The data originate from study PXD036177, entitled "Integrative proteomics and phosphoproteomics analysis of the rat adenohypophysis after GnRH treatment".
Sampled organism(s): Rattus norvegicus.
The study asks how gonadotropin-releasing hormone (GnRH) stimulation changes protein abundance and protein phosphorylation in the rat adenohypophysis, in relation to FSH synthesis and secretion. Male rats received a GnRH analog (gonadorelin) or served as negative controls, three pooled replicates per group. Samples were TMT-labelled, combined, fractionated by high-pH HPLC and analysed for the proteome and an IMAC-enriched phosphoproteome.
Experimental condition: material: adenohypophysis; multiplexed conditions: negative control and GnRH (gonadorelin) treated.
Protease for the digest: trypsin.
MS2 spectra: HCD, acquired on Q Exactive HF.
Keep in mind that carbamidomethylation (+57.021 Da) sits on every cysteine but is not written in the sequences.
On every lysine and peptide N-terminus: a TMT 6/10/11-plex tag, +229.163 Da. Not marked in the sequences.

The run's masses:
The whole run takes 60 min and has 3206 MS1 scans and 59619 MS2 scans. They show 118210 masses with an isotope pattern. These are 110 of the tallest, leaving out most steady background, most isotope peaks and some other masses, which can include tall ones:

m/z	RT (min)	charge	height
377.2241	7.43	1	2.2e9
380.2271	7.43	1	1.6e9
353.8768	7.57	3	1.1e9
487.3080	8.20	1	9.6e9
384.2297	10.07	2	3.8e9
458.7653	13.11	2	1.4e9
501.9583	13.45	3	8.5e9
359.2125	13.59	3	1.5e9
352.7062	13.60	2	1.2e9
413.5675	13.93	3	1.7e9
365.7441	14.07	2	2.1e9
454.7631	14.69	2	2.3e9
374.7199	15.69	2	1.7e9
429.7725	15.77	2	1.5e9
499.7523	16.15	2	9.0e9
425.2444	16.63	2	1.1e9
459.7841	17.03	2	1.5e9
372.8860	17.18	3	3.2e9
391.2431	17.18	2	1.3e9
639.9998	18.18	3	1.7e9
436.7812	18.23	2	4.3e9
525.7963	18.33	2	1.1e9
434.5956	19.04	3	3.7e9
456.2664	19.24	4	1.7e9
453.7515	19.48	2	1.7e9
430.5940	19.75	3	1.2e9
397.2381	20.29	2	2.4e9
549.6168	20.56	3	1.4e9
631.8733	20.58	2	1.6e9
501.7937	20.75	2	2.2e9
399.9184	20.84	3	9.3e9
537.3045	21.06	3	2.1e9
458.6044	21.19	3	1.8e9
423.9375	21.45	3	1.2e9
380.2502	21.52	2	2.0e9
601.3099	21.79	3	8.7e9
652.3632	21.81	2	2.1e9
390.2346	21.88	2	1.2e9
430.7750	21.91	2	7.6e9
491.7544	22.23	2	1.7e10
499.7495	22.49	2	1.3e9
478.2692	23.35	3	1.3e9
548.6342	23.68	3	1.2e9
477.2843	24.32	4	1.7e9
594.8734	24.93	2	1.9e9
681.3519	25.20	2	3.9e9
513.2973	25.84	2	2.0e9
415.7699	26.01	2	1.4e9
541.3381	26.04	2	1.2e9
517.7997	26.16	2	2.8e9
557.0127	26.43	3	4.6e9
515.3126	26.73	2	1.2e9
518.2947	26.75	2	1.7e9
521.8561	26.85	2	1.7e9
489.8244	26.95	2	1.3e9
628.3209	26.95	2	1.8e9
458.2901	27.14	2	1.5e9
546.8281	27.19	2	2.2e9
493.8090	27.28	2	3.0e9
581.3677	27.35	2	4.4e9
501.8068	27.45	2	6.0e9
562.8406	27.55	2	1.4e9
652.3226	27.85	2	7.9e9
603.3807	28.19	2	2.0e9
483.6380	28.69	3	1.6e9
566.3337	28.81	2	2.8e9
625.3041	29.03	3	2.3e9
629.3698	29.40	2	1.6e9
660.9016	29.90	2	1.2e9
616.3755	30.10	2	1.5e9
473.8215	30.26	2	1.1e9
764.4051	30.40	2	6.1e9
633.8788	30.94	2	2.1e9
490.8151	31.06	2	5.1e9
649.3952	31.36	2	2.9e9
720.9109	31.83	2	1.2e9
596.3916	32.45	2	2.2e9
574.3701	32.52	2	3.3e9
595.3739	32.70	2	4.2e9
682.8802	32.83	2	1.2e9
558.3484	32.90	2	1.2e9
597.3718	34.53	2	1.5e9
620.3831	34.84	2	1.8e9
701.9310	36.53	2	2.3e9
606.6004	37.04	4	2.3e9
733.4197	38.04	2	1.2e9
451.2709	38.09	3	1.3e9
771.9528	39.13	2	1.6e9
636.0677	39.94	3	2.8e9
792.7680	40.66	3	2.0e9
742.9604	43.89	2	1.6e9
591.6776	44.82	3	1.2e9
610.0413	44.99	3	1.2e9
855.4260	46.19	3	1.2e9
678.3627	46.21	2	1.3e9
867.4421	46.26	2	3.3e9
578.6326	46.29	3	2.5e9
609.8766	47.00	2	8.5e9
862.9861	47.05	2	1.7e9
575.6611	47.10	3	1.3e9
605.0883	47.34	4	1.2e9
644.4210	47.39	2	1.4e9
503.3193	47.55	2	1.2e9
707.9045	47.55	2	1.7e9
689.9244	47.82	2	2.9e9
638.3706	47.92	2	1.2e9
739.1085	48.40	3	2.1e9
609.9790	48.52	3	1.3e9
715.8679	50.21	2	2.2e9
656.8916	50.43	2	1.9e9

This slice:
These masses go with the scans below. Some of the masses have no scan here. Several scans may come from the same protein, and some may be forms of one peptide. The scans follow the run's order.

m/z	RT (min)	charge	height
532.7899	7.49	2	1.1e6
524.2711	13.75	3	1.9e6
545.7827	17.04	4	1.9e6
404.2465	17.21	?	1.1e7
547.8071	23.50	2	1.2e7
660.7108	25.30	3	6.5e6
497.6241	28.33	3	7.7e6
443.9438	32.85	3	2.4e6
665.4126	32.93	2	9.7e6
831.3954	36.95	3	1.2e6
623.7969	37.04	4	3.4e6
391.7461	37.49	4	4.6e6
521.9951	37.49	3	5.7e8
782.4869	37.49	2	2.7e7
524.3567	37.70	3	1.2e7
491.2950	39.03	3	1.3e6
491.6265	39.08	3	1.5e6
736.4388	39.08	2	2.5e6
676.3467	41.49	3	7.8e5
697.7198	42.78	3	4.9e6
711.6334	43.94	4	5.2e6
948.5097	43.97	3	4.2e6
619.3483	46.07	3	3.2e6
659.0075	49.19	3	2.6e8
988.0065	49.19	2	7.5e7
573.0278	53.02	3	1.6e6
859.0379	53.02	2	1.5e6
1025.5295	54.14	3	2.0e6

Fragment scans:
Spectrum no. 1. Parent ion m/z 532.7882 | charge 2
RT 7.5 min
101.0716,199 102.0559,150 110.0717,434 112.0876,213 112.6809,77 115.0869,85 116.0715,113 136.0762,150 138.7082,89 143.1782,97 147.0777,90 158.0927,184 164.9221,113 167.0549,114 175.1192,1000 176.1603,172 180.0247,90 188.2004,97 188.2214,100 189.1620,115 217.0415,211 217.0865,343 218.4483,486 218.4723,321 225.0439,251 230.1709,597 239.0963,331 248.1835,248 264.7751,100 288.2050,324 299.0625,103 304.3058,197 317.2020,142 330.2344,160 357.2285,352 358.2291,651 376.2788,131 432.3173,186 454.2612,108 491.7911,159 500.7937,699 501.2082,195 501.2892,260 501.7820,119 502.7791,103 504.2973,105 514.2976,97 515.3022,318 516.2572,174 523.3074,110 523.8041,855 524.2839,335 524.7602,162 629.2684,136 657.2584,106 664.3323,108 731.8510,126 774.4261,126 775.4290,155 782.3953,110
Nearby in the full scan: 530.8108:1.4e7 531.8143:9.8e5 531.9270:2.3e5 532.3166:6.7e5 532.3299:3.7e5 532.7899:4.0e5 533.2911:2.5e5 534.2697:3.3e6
Assignment: not identified

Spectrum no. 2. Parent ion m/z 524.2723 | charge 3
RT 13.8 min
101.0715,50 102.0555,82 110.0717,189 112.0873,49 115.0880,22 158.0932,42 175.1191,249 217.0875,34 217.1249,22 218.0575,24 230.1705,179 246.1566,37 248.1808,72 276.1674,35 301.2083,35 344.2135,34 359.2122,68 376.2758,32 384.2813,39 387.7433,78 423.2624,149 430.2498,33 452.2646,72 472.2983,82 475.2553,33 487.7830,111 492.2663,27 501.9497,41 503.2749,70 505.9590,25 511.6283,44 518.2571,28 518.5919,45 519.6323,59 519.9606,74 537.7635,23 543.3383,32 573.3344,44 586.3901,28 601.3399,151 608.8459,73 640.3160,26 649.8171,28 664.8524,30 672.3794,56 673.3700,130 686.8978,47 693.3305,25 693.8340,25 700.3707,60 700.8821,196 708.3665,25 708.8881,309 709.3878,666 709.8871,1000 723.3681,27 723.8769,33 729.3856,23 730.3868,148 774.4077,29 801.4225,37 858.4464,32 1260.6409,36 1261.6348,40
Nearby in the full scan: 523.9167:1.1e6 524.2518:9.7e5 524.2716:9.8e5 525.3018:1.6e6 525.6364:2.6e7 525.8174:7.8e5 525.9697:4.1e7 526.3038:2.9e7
Assignment: LCVQNSHQEAR
Probability: 55%
Could also be: something unlisted (45%)
From: Cleavage stimulation factor subunit 2, tau variant (Cstf2t, A0ABK0L6W5), if the peptide is right
Peak identities: {"101.07": "imm Q", "102.06": "imm E", "110.07": "imm H", "112.09": "imm R-NH3", "158.09": "y1-NH3", "175.12": "y1", "230.17": "cleaved tag", "246.16": "y2", "503.27": "b2", "518.26": "parent-H2O^3", "518.59": "parent-NH3^3", "640.32": "y5"}

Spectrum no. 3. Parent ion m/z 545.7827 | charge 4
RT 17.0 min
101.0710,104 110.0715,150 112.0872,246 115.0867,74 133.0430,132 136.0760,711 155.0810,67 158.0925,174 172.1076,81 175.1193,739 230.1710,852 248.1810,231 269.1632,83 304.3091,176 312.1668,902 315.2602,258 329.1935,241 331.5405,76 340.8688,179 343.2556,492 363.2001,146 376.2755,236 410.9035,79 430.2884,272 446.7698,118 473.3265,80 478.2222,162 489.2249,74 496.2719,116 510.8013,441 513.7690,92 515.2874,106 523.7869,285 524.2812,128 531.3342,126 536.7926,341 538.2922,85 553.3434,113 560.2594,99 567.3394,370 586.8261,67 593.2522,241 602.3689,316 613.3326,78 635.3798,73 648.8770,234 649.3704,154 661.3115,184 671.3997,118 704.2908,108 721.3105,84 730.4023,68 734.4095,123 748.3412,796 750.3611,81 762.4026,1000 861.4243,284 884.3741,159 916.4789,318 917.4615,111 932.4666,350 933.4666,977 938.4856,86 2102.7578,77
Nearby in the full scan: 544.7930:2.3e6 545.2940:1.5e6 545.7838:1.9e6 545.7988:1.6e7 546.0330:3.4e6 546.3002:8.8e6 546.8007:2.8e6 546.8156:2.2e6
Assignment: RLQHQQLYYQDDSTR
Probability: 98%
From: Plakophilin 4 (Pkp4, F1M2K6)
Peak identities: {"101.07": "imm Q", "110.07": "imm H", "112.09": "imm R-NH3", "136.08": "imm Y", "158.09": "y1-NH3", "175.12": "y1", "230.17": "cleaved tag", "340.87": "b6^3", "363.20": "y3", "446.77": "b5^2", "478.22": "y4", "510.80": "b6^2", "567.34": "b7^2", "593.25": "y5", "648.88": "b8^2", "704.29": "y6-NH3", "721.31": "y6", "730.40": "b9^2", "884.37": "y7"}
Another precursor seems to contribute: LSTACPGR, charge 2, m/z 545.80; its peaks: y3 329.19, b2 430.29, y4 489.22, b3 531.33, y5 560.26, b4 602.37, y6 661.31, y7 748.34, b5 762.40, b7 916.48

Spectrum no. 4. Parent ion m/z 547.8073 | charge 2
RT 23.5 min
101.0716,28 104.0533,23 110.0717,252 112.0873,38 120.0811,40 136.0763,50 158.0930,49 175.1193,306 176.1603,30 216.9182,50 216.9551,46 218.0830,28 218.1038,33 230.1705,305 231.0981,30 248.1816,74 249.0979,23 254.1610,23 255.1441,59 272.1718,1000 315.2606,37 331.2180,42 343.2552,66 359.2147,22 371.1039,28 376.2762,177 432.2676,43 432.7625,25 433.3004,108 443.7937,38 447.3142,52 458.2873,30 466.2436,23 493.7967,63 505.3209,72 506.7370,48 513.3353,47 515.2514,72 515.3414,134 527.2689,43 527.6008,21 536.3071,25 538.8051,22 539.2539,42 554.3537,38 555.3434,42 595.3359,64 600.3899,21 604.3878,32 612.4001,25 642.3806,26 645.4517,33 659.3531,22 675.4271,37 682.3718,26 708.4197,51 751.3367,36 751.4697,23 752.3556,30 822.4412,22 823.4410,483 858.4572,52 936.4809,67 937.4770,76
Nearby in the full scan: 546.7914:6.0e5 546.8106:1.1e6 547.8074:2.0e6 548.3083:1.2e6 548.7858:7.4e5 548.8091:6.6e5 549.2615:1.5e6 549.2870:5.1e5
Assignment: TTYIDPR
Probability: 75%
Could also be: TTYLDPR (15%)
From: E3 ubiquitin-protein ligase (Itch, A0A0G2K9T1)
Peak identities, taking the likeliest candidate: {"112.09": "imm R-NH3", "136.08": "imm Y", "158.09": "y1-NH3", "175.12": "y1", "230.17": "cleaved tag", "254.16": "y2-H2O", "255.14": "y2-NH3", "272.17": "y2", "331.22": "b1", "432.27": "b2", "538.81": "parent-H2O^2", "595.34": "b3", "708.42": "b4", "823.44": "b5"}

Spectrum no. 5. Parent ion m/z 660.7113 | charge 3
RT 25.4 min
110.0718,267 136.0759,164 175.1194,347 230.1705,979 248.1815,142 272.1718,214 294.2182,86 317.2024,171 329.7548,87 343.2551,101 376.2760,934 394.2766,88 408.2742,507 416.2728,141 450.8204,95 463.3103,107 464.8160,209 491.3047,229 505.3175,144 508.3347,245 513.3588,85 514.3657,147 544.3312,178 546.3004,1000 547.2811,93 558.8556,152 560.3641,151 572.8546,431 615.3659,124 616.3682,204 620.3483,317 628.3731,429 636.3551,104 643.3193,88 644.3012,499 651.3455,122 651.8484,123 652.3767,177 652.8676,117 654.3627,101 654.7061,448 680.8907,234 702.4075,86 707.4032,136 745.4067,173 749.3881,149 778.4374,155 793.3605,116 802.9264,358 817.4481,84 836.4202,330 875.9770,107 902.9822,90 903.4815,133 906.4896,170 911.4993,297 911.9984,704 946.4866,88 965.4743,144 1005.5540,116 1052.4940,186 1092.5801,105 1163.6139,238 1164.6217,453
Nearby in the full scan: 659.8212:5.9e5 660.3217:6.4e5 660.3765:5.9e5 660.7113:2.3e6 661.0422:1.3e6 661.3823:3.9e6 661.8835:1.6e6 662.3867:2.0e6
Assignment: KVELSESEEDK
Probability: 99%
From: Serine and arginine repetitive matrix 1 (Srrm1, F7FND9)
Peak identities: {"230.17": "cleaved tag", "294.22": "b1^2", "376.28": "y1", "408.27": "b3^2", "464.82": "b4^2", "491.30": "y2", "508.33": "b5^2", "572.85": "b6^2", "616.37": "b7^2", "620.35": "y3", "654.71": "parent-H2O^3", "680.89": "b8^2", "745.41": "b9^2", "749.39": "y4", "802.93": "b10^2", "836.42": "y5", "965.47": "y6", "1052.49": "y7"}

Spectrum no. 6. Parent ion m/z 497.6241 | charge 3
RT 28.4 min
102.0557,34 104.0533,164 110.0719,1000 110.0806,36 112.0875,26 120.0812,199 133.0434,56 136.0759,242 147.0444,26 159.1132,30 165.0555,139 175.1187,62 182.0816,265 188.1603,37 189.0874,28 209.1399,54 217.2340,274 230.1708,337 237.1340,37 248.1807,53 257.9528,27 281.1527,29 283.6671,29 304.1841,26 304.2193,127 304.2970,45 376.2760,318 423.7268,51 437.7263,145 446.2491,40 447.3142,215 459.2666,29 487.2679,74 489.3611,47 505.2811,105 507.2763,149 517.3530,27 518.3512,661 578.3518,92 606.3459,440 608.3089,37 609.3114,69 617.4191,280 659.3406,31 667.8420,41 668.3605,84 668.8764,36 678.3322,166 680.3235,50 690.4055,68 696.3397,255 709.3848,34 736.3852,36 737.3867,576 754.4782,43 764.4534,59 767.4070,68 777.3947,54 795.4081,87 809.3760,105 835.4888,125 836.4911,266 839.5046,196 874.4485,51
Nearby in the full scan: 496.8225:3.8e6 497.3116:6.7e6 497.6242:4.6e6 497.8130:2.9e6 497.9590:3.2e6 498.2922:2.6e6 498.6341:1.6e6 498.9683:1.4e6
Assignment: YNVMHVAAK
Probability: 99%
From: Ankyrin repeat and LEM domain-containing protein 2 (Ankle2, Q7TP65)
Peak identities: {"104.05": "imm M", "110.07": "imm H", "136.08": "imm Y", "209.14": "internal HV-CO", "230.17": "cleaved tag", "237.13": "internal HV", "376.28": "y1", "437.73": "b5^2", "447.31": "y2", "507.28": "b2", "518.35": "y3", "578.35": "a3", "606.35": "b3", "617.42": "y4", "737.39": "b4", "754.48": "y5", "874.45": "b5"}

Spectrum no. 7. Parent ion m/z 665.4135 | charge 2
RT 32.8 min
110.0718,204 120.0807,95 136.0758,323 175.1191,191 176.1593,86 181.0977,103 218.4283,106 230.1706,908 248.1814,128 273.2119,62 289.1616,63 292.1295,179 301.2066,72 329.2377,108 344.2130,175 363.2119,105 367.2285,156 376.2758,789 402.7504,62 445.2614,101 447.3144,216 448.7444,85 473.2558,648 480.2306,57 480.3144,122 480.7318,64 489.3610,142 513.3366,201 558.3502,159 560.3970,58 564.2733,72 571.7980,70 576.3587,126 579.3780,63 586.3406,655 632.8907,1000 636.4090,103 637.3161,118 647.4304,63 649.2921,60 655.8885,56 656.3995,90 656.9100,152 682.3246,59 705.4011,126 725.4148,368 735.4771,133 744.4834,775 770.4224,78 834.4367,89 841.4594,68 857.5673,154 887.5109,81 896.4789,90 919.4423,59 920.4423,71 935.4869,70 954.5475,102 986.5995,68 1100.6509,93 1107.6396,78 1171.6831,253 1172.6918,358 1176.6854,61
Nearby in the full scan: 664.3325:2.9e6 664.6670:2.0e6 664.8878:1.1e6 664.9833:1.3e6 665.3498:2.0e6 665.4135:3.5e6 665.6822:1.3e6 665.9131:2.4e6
Assignment: NELPSAIK
Probability: 99%
From: Sodium-coupled neutral amino acid symporter 1 (Slc38a1, Q9JM15)
Peak identities: {"230.17": "cleaved tag", "344.21": "b1", "376.28": "y1", "445.26": "a2", "473.26": "b2", "489.36": "y2", "558.35": "a3", "560.40": "y3", "586.34": "b3", "647.43": "y4", "656.40": "parent-H2O^2", "744.48": "y5", "770.42": "b5", "841.46": "b6", "857.57": "y6", "954.55": "b7", "986.60": "y7"}

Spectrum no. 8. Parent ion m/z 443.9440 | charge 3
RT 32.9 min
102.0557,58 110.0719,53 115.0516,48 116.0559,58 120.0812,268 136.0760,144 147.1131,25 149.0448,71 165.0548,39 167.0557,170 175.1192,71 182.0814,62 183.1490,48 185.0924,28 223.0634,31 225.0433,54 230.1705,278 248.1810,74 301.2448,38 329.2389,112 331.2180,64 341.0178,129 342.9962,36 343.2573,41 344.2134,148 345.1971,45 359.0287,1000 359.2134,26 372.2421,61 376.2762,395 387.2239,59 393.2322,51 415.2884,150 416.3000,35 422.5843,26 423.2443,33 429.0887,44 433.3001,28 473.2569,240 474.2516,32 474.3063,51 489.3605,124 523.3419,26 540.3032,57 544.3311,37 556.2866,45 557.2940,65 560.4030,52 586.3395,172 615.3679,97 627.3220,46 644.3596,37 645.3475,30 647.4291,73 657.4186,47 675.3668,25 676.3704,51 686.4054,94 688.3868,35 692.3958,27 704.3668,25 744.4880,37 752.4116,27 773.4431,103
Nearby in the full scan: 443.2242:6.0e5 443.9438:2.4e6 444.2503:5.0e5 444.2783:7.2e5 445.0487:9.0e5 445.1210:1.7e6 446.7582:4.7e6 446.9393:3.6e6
The same neutral mass as scan 7, in a different charge state and at about the same time. Recurring here: that scan's b1, b2, b3, y1, y2, y3, y4 and y5.
Assignment: NELPSAIK
Probability: 99%
From: Sodium-coupled neutral amino acid symporter 1 (Slc38a1, Q9JM15)
Peak identities: {"102.06": "imm E", "230.17": "cleaved tag", "344.21": "b1", "376.28": "y1", "473.26": "b2", "489.36": "y2", "560.40": "y3", "586.34": "b3", "647.43": "y4", "744.49": "y5", "752.41": "b5-H2O"}

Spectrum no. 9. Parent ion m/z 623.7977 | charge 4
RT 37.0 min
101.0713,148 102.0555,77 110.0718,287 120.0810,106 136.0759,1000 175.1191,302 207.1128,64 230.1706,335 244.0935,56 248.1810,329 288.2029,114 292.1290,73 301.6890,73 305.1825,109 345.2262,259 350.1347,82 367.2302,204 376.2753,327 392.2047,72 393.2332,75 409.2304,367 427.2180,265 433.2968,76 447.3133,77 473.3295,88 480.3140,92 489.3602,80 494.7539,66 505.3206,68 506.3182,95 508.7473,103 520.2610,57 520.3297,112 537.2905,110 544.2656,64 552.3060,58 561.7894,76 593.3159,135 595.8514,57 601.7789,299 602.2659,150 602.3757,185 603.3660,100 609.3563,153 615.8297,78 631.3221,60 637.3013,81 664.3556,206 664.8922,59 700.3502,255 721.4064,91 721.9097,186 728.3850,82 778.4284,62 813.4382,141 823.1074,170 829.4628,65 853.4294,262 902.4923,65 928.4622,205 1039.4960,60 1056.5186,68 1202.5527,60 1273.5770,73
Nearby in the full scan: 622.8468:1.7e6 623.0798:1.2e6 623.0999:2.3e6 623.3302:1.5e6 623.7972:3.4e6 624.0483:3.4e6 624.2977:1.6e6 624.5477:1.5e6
Assignment: HLEEDYADAYQDLYQPHR
Probability: 99%
From: Voltage-dependent L-type calcium channel subunit beta-3 (Cacnb3, P54287)
Peak identities: {"101.07": "imm Q", "102.06": "imm E", "110.07": "imm H", "136.08": "imm Y", "175.12": "y1", "230.17": "cleaved tag", "244.09": "internal QD", "292.13": "internal YQ", "305.18": "b3^2", "350.13": "internal DYA", "367.23": "b1", "392.20": "y3-NH3", "409.23": "y3", "427.22": "b5^2", "480.31": "b2", "508.75": "b6^2", "520.26": "y4-NH3", "537.29": "y4", "544.27": "b7^2", "601.78": "b8^2", "609.36": "b3", "637.30": "b9^2", "700.35": "y5", "813.44": "y6", "853.43": "b5", "928.46": "y7", "1039.50": "y8-NH3", "1056.52": "y8", "1202.55": "b8", "1273.58": "b9"}

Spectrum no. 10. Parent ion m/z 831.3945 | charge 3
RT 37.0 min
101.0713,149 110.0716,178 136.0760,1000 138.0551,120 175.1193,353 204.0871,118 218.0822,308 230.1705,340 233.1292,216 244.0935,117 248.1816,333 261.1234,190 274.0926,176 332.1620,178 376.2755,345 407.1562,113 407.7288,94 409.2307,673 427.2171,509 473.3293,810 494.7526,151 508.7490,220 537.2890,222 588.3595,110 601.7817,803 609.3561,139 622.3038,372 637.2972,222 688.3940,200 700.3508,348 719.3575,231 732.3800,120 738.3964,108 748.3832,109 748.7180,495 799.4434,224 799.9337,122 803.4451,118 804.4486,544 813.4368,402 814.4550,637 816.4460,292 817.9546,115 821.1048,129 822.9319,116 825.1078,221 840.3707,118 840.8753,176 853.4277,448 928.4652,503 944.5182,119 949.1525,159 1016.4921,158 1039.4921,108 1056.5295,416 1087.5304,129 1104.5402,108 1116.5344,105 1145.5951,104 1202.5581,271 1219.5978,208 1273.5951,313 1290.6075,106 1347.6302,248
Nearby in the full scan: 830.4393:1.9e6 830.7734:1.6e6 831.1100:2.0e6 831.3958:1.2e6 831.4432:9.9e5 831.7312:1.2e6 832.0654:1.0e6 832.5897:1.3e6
The same neutral mass as scan 9, at another charge and at about the same time. Shared peaks include scan 9's b9^2, y1, y3, y4, y5, y6, y7 and y8.
Assignment: HLEEDYADAYQDLYQPHR
Probability: 99%
From: Voltage-dependent L-type calcium channel subunit beta-3 (Cacnb3, P54287)
Peak identities: {"101.07": "imm Q", "110.07": "imm H", "136.08": "imm Y", "175.12": "y1", "230.17": "cleaved tag", "244.09": "internal QD", "407.16": "internal YQD", "409.23": "y3", "427.22": "b5^2", "508.75": "b6^2", "537.29": "y4", "601.78": "b8^2", "609.36": "b3", "637.30": "b9^2", "700.35": "y5", "738.40": "b4", "813.44": "y6", "840.37": "b12^2", "840.88": "b12^2 isotope", "853.43": "b5", "928.47": "y7", "1016.49": "b6", "1039.49": "y8-NH3", "1056.53": "y8", "1087.53": "b7", "1202.56": "b8", "1219.60": "y9", "1273.60": "b9", "1290.61": "y10"}

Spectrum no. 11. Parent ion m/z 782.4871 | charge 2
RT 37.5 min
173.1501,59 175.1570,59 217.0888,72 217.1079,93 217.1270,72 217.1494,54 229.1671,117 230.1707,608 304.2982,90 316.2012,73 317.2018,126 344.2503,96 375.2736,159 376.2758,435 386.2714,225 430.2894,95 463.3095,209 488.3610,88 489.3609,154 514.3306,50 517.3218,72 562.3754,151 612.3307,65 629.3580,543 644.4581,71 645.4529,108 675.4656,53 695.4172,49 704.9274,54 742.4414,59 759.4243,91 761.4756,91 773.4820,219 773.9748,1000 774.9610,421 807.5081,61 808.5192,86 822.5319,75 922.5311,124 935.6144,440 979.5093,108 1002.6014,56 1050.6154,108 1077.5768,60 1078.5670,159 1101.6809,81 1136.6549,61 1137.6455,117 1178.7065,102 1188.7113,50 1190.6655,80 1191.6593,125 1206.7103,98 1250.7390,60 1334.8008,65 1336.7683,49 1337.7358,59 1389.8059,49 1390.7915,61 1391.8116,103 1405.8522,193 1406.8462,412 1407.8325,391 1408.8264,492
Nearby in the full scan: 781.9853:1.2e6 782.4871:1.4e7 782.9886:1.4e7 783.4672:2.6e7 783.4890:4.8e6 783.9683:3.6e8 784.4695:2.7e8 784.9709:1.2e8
Assignment: RQDLFIVSK
Probability: 99%
From: Aldo-keto reductase family 1 member B1 (Akr1b1, P07943)
Peak identities: {"230.17": "cleaved tag", "376.28": "y1", "386.27": "b1", "463.31": "y2", "514.33": "b2", "562.38": "y3", "612.33": "b3-NH3", "629.36": "b3", "675.47": "y4", "742.44": "b4", "773.48": "parent-H2O^2", "773.97": "parent-NH3^2", "822.53": "y5", "935.61": "y6", "1002.60": "b6", "1101.68": "b7", "1178.71": "y8", "1188.71": "b8"}

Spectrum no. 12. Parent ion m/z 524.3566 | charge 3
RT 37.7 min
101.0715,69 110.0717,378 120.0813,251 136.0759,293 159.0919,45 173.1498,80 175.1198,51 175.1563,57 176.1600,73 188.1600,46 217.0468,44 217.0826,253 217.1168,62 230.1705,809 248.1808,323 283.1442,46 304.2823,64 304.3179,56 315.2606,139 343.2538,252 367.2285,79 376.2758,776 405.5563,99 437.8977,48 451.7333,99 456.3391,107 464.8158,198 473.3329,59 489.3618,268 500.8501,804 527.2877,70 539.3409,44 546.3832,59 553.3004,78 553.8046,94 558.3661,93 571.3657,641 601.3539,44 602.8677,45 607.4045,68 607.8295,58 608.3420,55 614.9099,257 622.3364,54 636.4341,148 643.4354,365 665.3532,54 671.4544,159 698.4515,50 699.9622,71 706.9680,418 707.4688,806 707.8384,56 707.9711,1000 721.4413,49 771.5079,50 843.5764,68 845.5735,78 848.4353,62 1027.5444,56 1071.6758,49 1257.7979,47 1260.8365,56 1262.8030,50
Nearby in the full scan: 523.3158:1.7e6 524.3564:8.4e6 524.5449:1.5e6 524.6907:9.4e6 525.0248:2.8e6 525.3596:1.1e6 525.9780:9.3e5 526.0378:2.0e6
Assignment: ILN(deam)KPGLK
Probability: 95%
Could also be: LLN(deam)KPGLK (5%)
From: Aldo-keto reductase family 1 member B1 (Akr1b1, P07943) (or a close relative)
Peak identities, taking the likeliest candidate: {"230.17": "cleaved tag", "315.26": "a1", "343.25": "b1", "376.28": "y1", "456.34": "b2", "464.82": "b4^2", "489.36": "y2", "500.85": "y5^2", "546.38": "y3", "558.37": "y6^2", "571.37": "b3", "614.91": "y7^2", "643.44": "y4"}

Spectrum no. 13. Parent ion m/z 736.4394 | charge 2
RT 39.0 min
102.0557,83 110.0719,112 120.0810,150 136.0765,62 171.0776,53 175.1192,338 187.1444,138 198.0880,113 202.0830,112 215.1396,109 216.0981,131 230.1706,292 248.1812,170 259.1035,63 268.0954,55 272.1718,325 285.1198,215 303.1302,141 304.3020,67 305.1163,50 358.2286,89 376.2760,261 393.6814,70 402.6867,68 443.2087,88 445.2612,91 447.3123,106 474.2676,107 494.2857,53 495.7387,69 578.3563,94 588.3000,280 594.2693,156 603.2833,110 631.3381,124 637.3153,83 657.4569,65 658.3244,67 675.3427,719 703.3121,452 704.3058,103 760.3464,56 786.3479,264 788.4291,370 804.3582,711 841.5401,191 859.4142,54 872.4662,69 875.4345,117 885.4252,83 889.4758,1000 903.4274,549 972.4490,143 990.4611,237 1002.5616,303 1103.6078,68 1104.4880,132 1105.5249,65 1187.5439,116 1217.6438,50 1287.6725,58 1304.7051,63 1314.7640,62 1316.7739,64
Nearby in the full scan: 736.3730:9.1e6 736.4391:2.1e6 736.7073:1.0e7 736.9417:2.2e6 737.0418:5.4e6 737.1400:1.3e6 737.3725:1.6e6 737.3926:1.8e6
Assignment: QSWPSPALK
Probability: 90%
From: Ankyrin repeat and LEM domain-containing protein 2 (Ankle2, Q7TP65)
Peak identities: {"230.17": "cleaved tag", "358.23": "b1", "376.28": "y1", "445.26": "b2", "631.34": "b3", "657.46": "y4", "841.54": "y6"}

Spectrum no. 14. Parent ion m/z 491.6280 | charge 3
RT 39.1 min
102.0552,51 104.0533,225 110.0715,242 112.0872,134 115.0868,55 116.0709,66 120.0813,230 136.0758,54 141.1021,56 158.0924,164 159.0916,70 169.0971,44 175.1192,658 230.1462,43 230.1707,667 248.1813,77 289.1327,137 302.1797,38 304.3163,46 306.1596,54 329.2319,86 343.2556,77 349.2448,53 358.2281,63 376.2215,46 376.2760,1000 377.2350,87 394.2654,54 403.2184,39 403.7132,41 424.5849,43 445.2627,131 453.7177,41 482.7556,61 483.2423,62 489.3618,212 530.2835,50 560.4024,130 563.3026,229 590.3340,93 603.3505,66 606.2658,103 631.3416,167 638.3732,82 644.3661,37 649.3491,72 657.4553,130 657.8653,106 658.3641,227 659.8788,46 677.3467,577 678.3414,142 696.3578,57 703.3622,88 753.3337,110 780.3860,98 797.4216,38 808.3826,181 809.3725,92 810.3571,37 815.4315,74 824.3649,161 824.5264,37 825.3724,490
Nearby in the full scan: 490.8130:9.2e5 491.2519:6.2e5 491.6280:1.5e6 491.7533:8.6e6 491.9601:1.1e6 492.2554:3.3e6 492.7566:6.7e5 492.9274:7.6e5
Assignment: QSWPSPALK picked at isotope +1
Probability: 99%
From: Ankyrin repeat and LEM domain-containing protein 2 (Ankle2, Q7TP65)
Peak identities: {"159.09": "imm W", "230.17": "cleaved tag", "329.23": "y4^2", "358.23": "b1", "376.28": "y1", "445.26": "b2", "489.36": "y2", "560.40": "y3", "603.35": "a3", "631.34": "b3", "657.46": "y4", "797.42": "b5-H2O", "815.43": "b5"}

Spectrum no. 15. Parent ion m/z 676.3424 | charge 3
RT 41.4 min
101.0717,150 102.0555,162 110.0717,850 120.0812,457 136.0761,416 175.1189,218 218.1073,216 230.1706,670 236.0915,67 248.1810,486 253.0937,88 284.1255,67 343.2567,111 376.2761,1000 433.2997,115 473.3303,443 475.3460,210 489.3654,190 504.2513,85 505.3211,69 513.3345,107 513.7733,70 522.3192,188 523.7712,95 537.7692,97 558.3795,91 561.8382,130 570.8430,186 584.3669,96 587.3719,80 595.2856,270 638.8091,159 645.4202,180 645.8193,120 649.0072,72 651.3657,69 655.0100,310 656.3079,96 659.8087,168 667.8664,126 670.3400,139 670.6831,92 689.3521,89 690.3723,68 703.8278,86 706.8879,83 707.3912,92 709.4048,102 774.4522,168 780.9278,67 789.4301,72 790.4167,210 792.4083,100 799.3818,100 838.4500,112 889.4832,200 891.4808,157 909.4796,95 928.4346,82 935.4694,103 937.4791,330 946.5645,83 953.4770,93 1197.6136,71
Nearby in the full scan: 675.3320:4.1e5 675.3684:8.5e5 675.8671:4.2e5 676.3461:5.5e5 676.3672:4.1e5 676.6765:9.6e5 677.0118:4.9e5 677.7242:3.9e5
Assignment: LWCTFHDQ(deam)SM(ox)VK
Probability: 99%
From: Aldo-keto reductase family 1 member B1 (Akr1b1, P07943)
Peak identities: {"110.07": "imm H", "120.08": "imm F", "230.17": "cleaved tag", "343.26": "b1", "376.28": "y1", "475.35": "y2", "537.77": "b6^2", "558.38": "y3-CH4SO", "595.29": "b7^2", "655.01": "parent-CH4SO^3", "659.81": "b8^2", "670.34": "parent-H2O^3", "689.35": "b3", "709.40": "y4", "774.45": "y5-CH4SO", "790.42": "b4", "838.45": "y5", "889.48": "y6-CH4SO", "909.48": "a5", "935.47": "y6-H2O", "937.48": "b5", "953.48": "y6"}

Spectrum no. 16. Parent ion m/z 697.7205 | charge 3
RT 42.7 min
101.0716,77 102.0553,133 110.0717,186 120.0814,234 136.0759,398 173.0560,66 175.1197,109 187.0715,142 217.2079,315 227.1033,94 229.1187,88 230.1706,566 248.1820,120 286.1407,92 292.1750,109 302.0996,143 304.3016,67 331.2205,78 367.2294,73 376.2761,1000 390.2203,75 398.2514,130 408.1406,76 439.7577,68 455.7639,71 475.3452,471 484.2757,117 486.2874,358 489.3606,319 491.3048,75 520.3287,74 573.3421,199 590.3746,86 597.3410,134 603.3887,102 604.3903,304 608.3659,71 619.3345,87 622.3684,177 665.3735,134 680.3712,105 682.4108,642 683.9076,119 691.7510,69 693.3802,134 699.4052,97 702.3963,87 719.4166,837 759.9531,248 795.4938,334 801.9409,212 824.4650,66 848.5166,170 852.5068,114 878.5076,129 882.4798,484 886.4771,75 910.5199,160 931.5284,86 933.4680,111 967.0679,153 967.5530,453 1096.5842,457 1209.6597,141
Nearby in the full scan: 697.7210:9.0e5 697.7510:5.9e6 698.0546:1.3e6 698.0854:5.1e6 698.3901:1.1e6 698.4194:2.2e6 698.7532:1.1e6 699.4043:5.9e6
Assignment: GQAPVIDGELYN(deam)EVK
Probability: 99%
From: Nuclear migration protein nudC (Nudc, Q63525)
Peak identities: {"101.07": "imm Q", "102.06": "imm E", "136.08": "imm Y", "173.06": "internal DG", "187.07": "internal GE", "229.12": "internal ID", "230.17": "cleaved tag", "286.14": "internal IDG", "302.10": "internal DGE", "376.28": "y1", "408.14": "internal YN(deam)E", "475.35": "y2", "486.29": "b3", "604.39": "y3", "682.41": "b5", "719.42": "y4", "795.49": "b6", "882.48": "y5", "910.52": "b7", "1096.58": "b9", "1209.66": "b10"}

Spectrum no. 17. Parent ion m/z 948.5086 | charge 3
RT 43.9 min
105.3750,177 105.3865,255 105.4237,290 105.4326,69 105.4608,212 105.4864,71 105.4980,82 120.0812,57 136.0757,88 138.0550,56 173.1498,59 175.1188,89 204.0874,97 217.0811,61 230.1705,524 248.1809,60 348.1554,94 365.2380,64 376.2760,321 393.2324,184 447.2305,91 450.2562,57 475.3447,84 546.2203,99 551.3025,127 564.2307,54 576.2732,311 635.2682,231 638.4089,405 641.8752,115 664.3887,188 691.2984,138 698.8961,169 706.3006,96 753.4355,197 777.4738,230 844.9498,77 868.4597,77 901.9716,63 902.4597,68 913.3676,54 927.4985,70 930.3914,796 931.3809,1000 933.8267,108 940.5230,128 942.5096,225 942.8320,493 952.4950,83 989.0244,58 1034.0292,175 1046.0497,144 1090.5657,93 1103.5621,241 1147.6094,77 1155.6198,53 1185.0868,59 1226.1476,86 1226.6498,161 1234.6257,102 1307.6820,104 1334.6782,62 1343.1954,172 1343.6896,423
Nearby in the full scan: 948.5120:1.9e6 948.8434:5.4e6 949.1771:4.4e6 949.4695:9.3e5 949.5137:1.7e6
Assignment: YGTLIYTNYENGKDDYVK
Probability: 99%
From: Glutathione S-transferase P (Gstp1, P04906)
Peak identities: {"136.08": "imm Y", "230.17": "cleaved tag", "365.24": "a1", "376.28": "y1", "393.23": "b1", "450.26": "b2", "475.34": "y2", "551.30": "b3", "638.41": "y3", "641.88": "y7^2", "664.39": "b4", "698.90": "y8^2", "753.44": "y4", "777.47": "b5", "844.95": "y10^2", "868.46": "y5", "901.97": "y11^2", "942.51": "parent-H2O^3", "942.83": "parent-NH3^3", "952.50": "y12^2", "1034.03": "y13^2", "1046.05": "b14^2", "1090.57": "y14^2", "1103.56": "b15^2", "1155.62": "b8", "1185.09": "b16^2", "1226.15": "y17^2", "1226.65": "y17^2 isotope", "1234.63": "b17^2"}

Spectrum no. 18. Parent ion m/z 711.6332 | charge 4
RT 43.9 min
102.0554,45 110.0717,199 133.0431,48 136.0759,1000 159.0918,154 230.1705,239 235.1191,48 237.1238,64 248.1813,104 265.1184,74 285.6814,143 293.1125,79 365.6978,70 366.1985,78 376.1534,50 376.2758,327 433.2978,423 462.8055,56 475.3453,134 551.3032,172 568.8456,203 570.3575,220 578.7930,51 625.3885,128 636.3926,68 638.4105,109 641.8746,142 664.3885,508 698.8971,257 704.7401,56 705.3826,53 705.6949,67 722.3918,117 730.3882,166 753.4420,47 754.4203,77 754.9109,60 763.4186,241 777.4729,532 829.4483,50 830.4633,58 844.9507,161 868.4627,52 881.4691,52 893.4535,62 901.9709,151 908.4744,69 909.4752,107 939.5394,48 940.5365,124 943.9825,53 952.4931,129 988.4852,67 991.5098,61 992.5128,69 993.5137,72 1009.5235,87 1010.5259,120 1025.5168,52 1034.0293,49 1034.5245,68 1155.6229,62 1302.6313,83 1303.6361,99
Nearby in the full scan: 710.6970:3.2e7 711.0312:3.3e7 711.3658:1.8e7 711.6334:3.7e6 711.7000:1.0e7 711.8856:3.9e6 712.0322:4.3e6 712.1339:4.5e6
The same neutral mass as scan 17, at another charge and at about the same time. The peaks in common include that scan's y4, y5, y7^2, y8^2, y10^2, y11^2, y12^2 and y13^2.
Assignment: YGTLIYTNYENGKDDYVK
Probability: 99%
From: Glutathione S-transferase P (Gstp1, P04906)
Peak identities: {"102.06": "imm E", "136.08": "imm Y", "230.17": "cleaved tag", "237.12": "internal YT-CO", "265.12": "internal YT", "293.11": "internal YE", "376.28": "y1", "475.35": "y2", "551.30": "b3", "636.39": "a4", "638.41": "y3", "641.87": "y7^2", "664.39": "b4", "698.90": "y8^2", "753.44": "y4", "754.42": "y9-H2O^2", "754.91": "y9-NH3^2", "763.42": "y9^2", "777.47": "b5", "844.95": "y10^2", "868.46": "y5", "893.45": "y11-NH3^2", "901.97": "y11^2", "940.54": "b6", "943.98": "y12-NH3^2", "952.49": "y12^2", "1025.52": "y13-NH3^2", "1034.03": "y13^2", "1034.52": "y13^2 isotope", "1155.62": "b8"}
Another precursor seems to contribute: IESYWTYEVCHGK, charge 3, m/z 710.70; its peaks: y2 433.30, y3 570.36, b4 722.39, y4 730.39, b5 908.47, b6 1009.52

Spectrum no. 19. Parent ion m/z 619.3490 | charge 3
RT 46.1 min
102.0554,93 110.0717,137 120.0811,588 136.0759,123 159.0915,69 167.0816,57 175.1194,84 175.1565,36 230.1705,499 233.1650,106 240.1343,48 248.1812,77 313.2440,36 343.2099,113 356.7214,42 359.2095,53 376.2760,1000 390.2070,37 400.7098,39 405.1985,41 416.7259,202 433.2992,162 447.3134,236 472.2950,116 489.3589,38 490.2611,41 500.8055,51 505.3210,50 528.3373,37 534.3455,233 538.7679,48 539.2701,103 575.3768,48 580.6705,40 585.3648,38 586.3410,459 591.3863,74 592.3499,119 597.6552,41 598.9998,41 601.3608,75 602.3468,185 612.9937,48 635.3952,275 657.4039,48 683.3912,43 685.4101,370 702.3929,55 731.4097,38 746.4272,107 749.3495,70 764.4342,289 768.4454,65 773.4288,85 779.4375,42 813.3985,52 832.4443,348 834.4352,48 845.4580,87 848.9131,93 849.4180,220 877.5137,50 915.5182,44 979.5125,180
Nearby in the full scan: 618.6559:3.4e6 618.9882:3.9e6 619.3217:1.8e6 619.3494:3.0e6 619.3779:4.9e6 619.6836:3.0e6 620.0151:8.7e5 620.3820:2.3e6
Assignment: ELNVM(ox)FIETSAK
Probability: 99%
From: Ras-related protein Rab-6A (Rab6a, Q9WVB1)
Peak identities: {"102.06": "imm E", "120.08": "imm F", "230.17": "cleaved tag", "359.21": "b1", "376.28": "y1", "447.31": "y2", "472.30": "b2", "534.35": "y3", "586.34": "b3", "635.40": "y4", "685.41": "b4", "746.43": "y5-H2O", "764.43": "y5", "768.45": "b5-CH4SO", "832.44": "b5", "877.51": "y6", "915.52": "b6-CH4SO", "979.51": "b6"}

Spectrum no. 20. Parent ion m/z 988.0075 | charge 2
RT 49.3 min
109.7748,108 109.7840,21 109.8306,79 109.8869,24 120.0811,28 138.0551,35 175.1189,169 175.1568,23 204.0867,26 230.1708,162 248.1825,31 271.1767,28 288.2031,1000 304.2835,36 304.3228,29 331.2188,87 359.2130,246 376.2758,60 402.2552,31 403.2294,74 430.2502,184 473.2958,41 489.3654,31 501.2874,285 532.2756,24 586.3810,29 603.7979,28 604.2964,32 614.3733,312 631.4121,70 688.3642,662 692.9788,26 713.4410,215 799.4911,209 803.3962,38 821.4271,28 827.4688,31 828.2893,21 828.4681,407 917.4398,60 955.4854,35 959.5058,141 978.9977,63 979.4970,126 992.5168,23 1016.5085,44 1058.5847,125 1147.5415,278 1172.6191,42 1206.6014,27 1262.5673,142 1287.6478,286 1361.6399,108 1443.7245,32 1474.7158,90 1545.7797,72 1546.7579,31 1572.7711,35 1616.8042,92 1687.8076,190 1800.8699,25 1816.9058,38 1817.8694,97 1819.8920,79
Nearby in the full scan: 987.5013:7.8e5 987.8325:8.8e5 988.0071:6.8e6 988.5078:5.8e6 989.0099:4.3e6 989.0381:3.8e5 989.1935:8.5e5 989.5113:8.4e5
Assignment: EAALVDMVNDGVEDLR
Probability: 99%
From: Glutathione S-transferase P (Gstp1, P04906)
Peak identities: {"175.12": "y1", "230.17": "cleaved tag", "271.18": "y2-NH3", "288.20": "y2", "331.22": "a1", "359.21": "b1", "402.26": "a2", "403.23": "y3", "430.25": "b2", "473.30": "a3", "501.29": "b3", "532.28": "y4", "586.38": "a4", "614.37": "b4", "688.36": "y6", "713.44": "b5", "803.40": "y7", "828.47": "b6", "917.44": "y8", "959.51": "b7", "979.00": "parent-H2O^2", "979.50": "parent-NH3^2", "1016.51": "y9", "1058.58": "b8", "1147.54": "y10", "1172.62": "b9", "1262.57": "y11", "1287.65": "b10", "1361.64": "y12", "1443.72": "b12", "1474.72": "y13", "1545.78": "y14", "1572.77": "b13", "1616.80": "y15", "1687.81": "b14", "1800.87": "b15"}

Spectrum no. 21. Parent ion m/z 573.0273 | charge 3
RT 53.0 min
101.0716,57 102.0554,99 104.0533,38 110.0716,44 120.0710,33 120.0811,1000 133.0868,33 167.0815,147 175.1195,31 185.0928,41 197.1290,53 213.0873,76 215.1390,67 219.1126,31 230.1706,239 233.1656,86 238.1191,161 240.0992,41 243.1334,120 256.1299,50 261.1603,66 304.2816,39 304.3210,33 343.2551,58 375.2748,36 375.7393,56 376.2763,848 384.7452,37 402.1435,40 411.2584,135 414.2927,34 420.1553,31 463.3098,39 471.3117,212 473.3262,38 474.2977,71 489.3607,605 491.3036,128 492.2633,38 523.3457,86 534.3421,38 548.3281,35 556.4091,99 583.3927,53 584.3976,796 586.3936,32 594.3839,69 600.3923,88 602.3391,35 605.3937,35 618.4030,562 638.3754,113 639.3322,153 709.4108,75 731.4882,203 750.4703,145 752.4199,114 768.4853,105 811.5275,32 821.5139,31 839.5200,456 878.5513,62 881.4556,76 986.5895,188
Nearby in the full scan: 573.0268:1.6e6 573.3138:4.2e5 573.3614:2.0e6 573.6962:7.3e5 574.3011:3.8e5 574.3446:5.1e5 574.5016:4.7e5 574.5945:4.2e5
Assignment: IAGIPSAFLELK
Probability: 99%
From: Serine and arginine repetitive matrix 1 (Srrm1, F7FND9)
Peak identities: {"102.06": "imm E", "120.08": "imm F", "167.08": "internal PS-H2O", "185.09": "internal PS", "215.14": "internal LE-CO", "219.11": "internal AF", "230.17": "cleaved tag", "233.17": "internal FL-CO", "238.12": "internal PSA-H2O", "243.13": "internal LE", "256.13": "internal PSA", "261.16": "internal FL", "343.26": "b1", "376.28": "y1", "414.29": "b2", "471.31": "b3", "489.36": "y2", "584.40": "b4", "600.39": "y3-H2O", "618.40": "y3", "731.49": "y4", "750.47": "b6-H2O", "768.49": "b6", "811.53": "a7", "821.51": "b7-H2O", "839.52": "b7", "878.55": "y5", "986.59": "b8"}

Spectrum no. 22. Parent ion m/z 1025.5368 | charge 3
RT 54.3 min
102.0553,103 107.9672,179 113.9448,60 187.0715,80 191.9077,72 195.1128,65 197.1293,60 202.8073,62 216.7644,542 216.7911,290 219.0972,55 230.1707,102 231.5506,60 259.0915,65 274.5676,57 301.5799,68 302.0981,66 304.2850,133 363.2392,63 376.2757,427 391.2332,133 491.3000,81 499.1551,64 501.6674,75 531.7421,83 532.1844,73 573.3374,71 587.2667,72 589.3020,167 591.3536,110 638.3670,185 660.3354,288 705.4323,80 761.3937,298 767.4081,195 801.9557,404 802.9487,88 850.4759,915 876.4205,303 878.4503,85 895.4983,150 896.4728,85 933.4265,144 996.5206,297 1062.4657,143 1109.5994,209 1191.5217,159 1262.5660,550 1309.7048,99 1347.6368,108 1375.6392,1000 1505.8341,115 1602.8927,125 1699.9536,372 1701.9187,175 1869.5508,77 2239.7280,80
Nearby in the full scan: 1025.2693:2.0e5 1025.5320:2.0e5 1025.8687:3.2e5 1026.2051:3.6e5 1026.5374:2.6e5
Assignment: ETEATN(deam)GEEALPPPVSILTQEFDK
Probability: 99%
From: Ankyrin repeat and LEM domain-containing protein 2 (Ankle2, Q7TP65)
Peak identities: {"102.06": "imm E", "187.07": "internal GE", "195.11": "internal PP", "197.13": "internal PV", "230.17": "cleaved tag", "259.09": "internal EE", "302.10": "internal N(deam)GE", "376.28": "y1", "391.23": "internal PPPV", "491.30": "y2", "589.30": "b3", "638.37": "y3", "660.34": "b4", "761.39": "b5", "767.41": "y4", "801.96": "y12^2", "850.48": "y13^2", "876.42": "b6", "878.45": "y5-NH3", "933.43": "b7", "996.52": "y6", "1062.47": "b8", "1109.60": "y7", "1191.52": "b9", "1262.57": "b10", "1309.70": "y9", "1347.64": "a11", "1375.64": "b11", "1505.83": "y11", "1602.89": "y12", "1699.95": "y13"}

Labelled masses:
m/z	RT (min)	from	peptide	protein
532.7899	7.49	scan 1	unassigned	-
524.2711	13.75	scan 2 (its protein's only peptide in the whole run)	LCVQNSHQEAR (uncertain)	Cstf2t, if the peptide is right (rests on one peptide)
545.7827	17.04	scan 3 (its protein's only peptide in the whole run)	RLQHQQLYYQDDSTR	Pkp4 (rests on one peptide)
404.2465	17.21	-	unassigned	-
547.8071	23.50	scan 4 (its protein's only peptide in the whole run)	TTYIDPR (I or L uncertain)	Itch (rests on one peptide)
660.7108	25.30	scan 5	KVELSESEEDK	Srrm1
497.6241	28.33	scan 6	YNVMHVAAK	Ankle2
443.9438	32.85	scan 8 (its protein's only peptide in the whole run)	NELPSAIK	Slc38a1 (rests on one peptide)
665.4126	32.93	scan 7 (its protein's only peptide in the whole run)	NELPSAIK	Slc38a1 (rests on one peptide)
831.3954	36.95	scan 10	HLEEDYADAYQDLYQPHR	Cacnb3
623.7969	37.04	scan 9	HLEEDYADAYQDLYQPHR	Cacnb3
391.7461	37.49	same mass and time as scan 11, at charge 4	RQDLFIVSK	Akr1b1
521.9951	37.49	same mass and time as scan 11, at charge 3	RQDLFIVSK	Akr1b1
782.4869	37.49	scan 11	RQDLFIVSK	Akr1b1
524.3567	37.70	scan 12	ILN(deam)KPGLK	Akr1b1 (or a close relative)
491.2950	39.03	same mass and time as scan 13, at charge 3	QSWPSPALK	Ankle2
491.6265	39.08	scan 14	QSWPSPALK picked at isotope +1	Ankle2
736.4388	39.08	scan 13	QSWPSPALK	Ankle2
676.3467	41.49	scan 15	LWCTFHDQ(deam)SM(ox)VK	Akr1b1
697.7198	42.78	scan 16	GQAPVIDGELYN(deam)EVK	Nudc
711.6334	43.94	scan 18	YGTLIYTNYENGKDDYVK	Gstp1
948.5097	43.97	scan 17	YGTLIYTNYENGKDDYVK	Gstp1
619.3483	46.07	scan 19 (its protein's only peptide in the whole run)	ELNVM(ox)FIETSAK	Rab6a (rests on one peptide)
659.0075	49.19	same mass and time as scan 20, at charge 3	EAALVDMVNDGVEDLR	Gstp1
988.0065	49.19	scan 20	EAALVDMVNDGVEDLR	Gstp1
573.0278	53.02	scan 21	IAGIPSAFLELK	Srrm1
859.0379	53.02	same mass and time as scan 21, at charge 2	IAGIPSAFLELK	Srrm1
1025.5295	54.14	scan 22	ETEATN(deam)GEEALPPPVSILTQEFDK	Ankle2

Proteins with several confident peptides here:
- Scans 5 and 21: 2 peptides of Serine and arginine repetitive matrix 1 (Srrm1, F7FND9). These scans cover residues 116-127 and 457-467 of its 922 residues.
- Scans 6, 13, 14 and 22: 3 peptides of Ankyrin repeat and LEM domain-containing protein 2 (Ankle2, Q7TP65). These scans cover residues 361-369, 728-751 and 891-899 of its 964 residues.
- Scans 11, 12 and 15: 3 peptides of Aldo-keto reductase family 1 member B1 (Akr1b1, P07943). These scans cover residues 70-90 and 170-177 of its 316 residues. 1 of the peptides could also come from a close relative.
- Scans 17, 18 and 20: 2 peptides of Glutathione S-transferase P (Gstp1, P04906). These scans cover residues 86-101 and 104-121 of its 210 residues.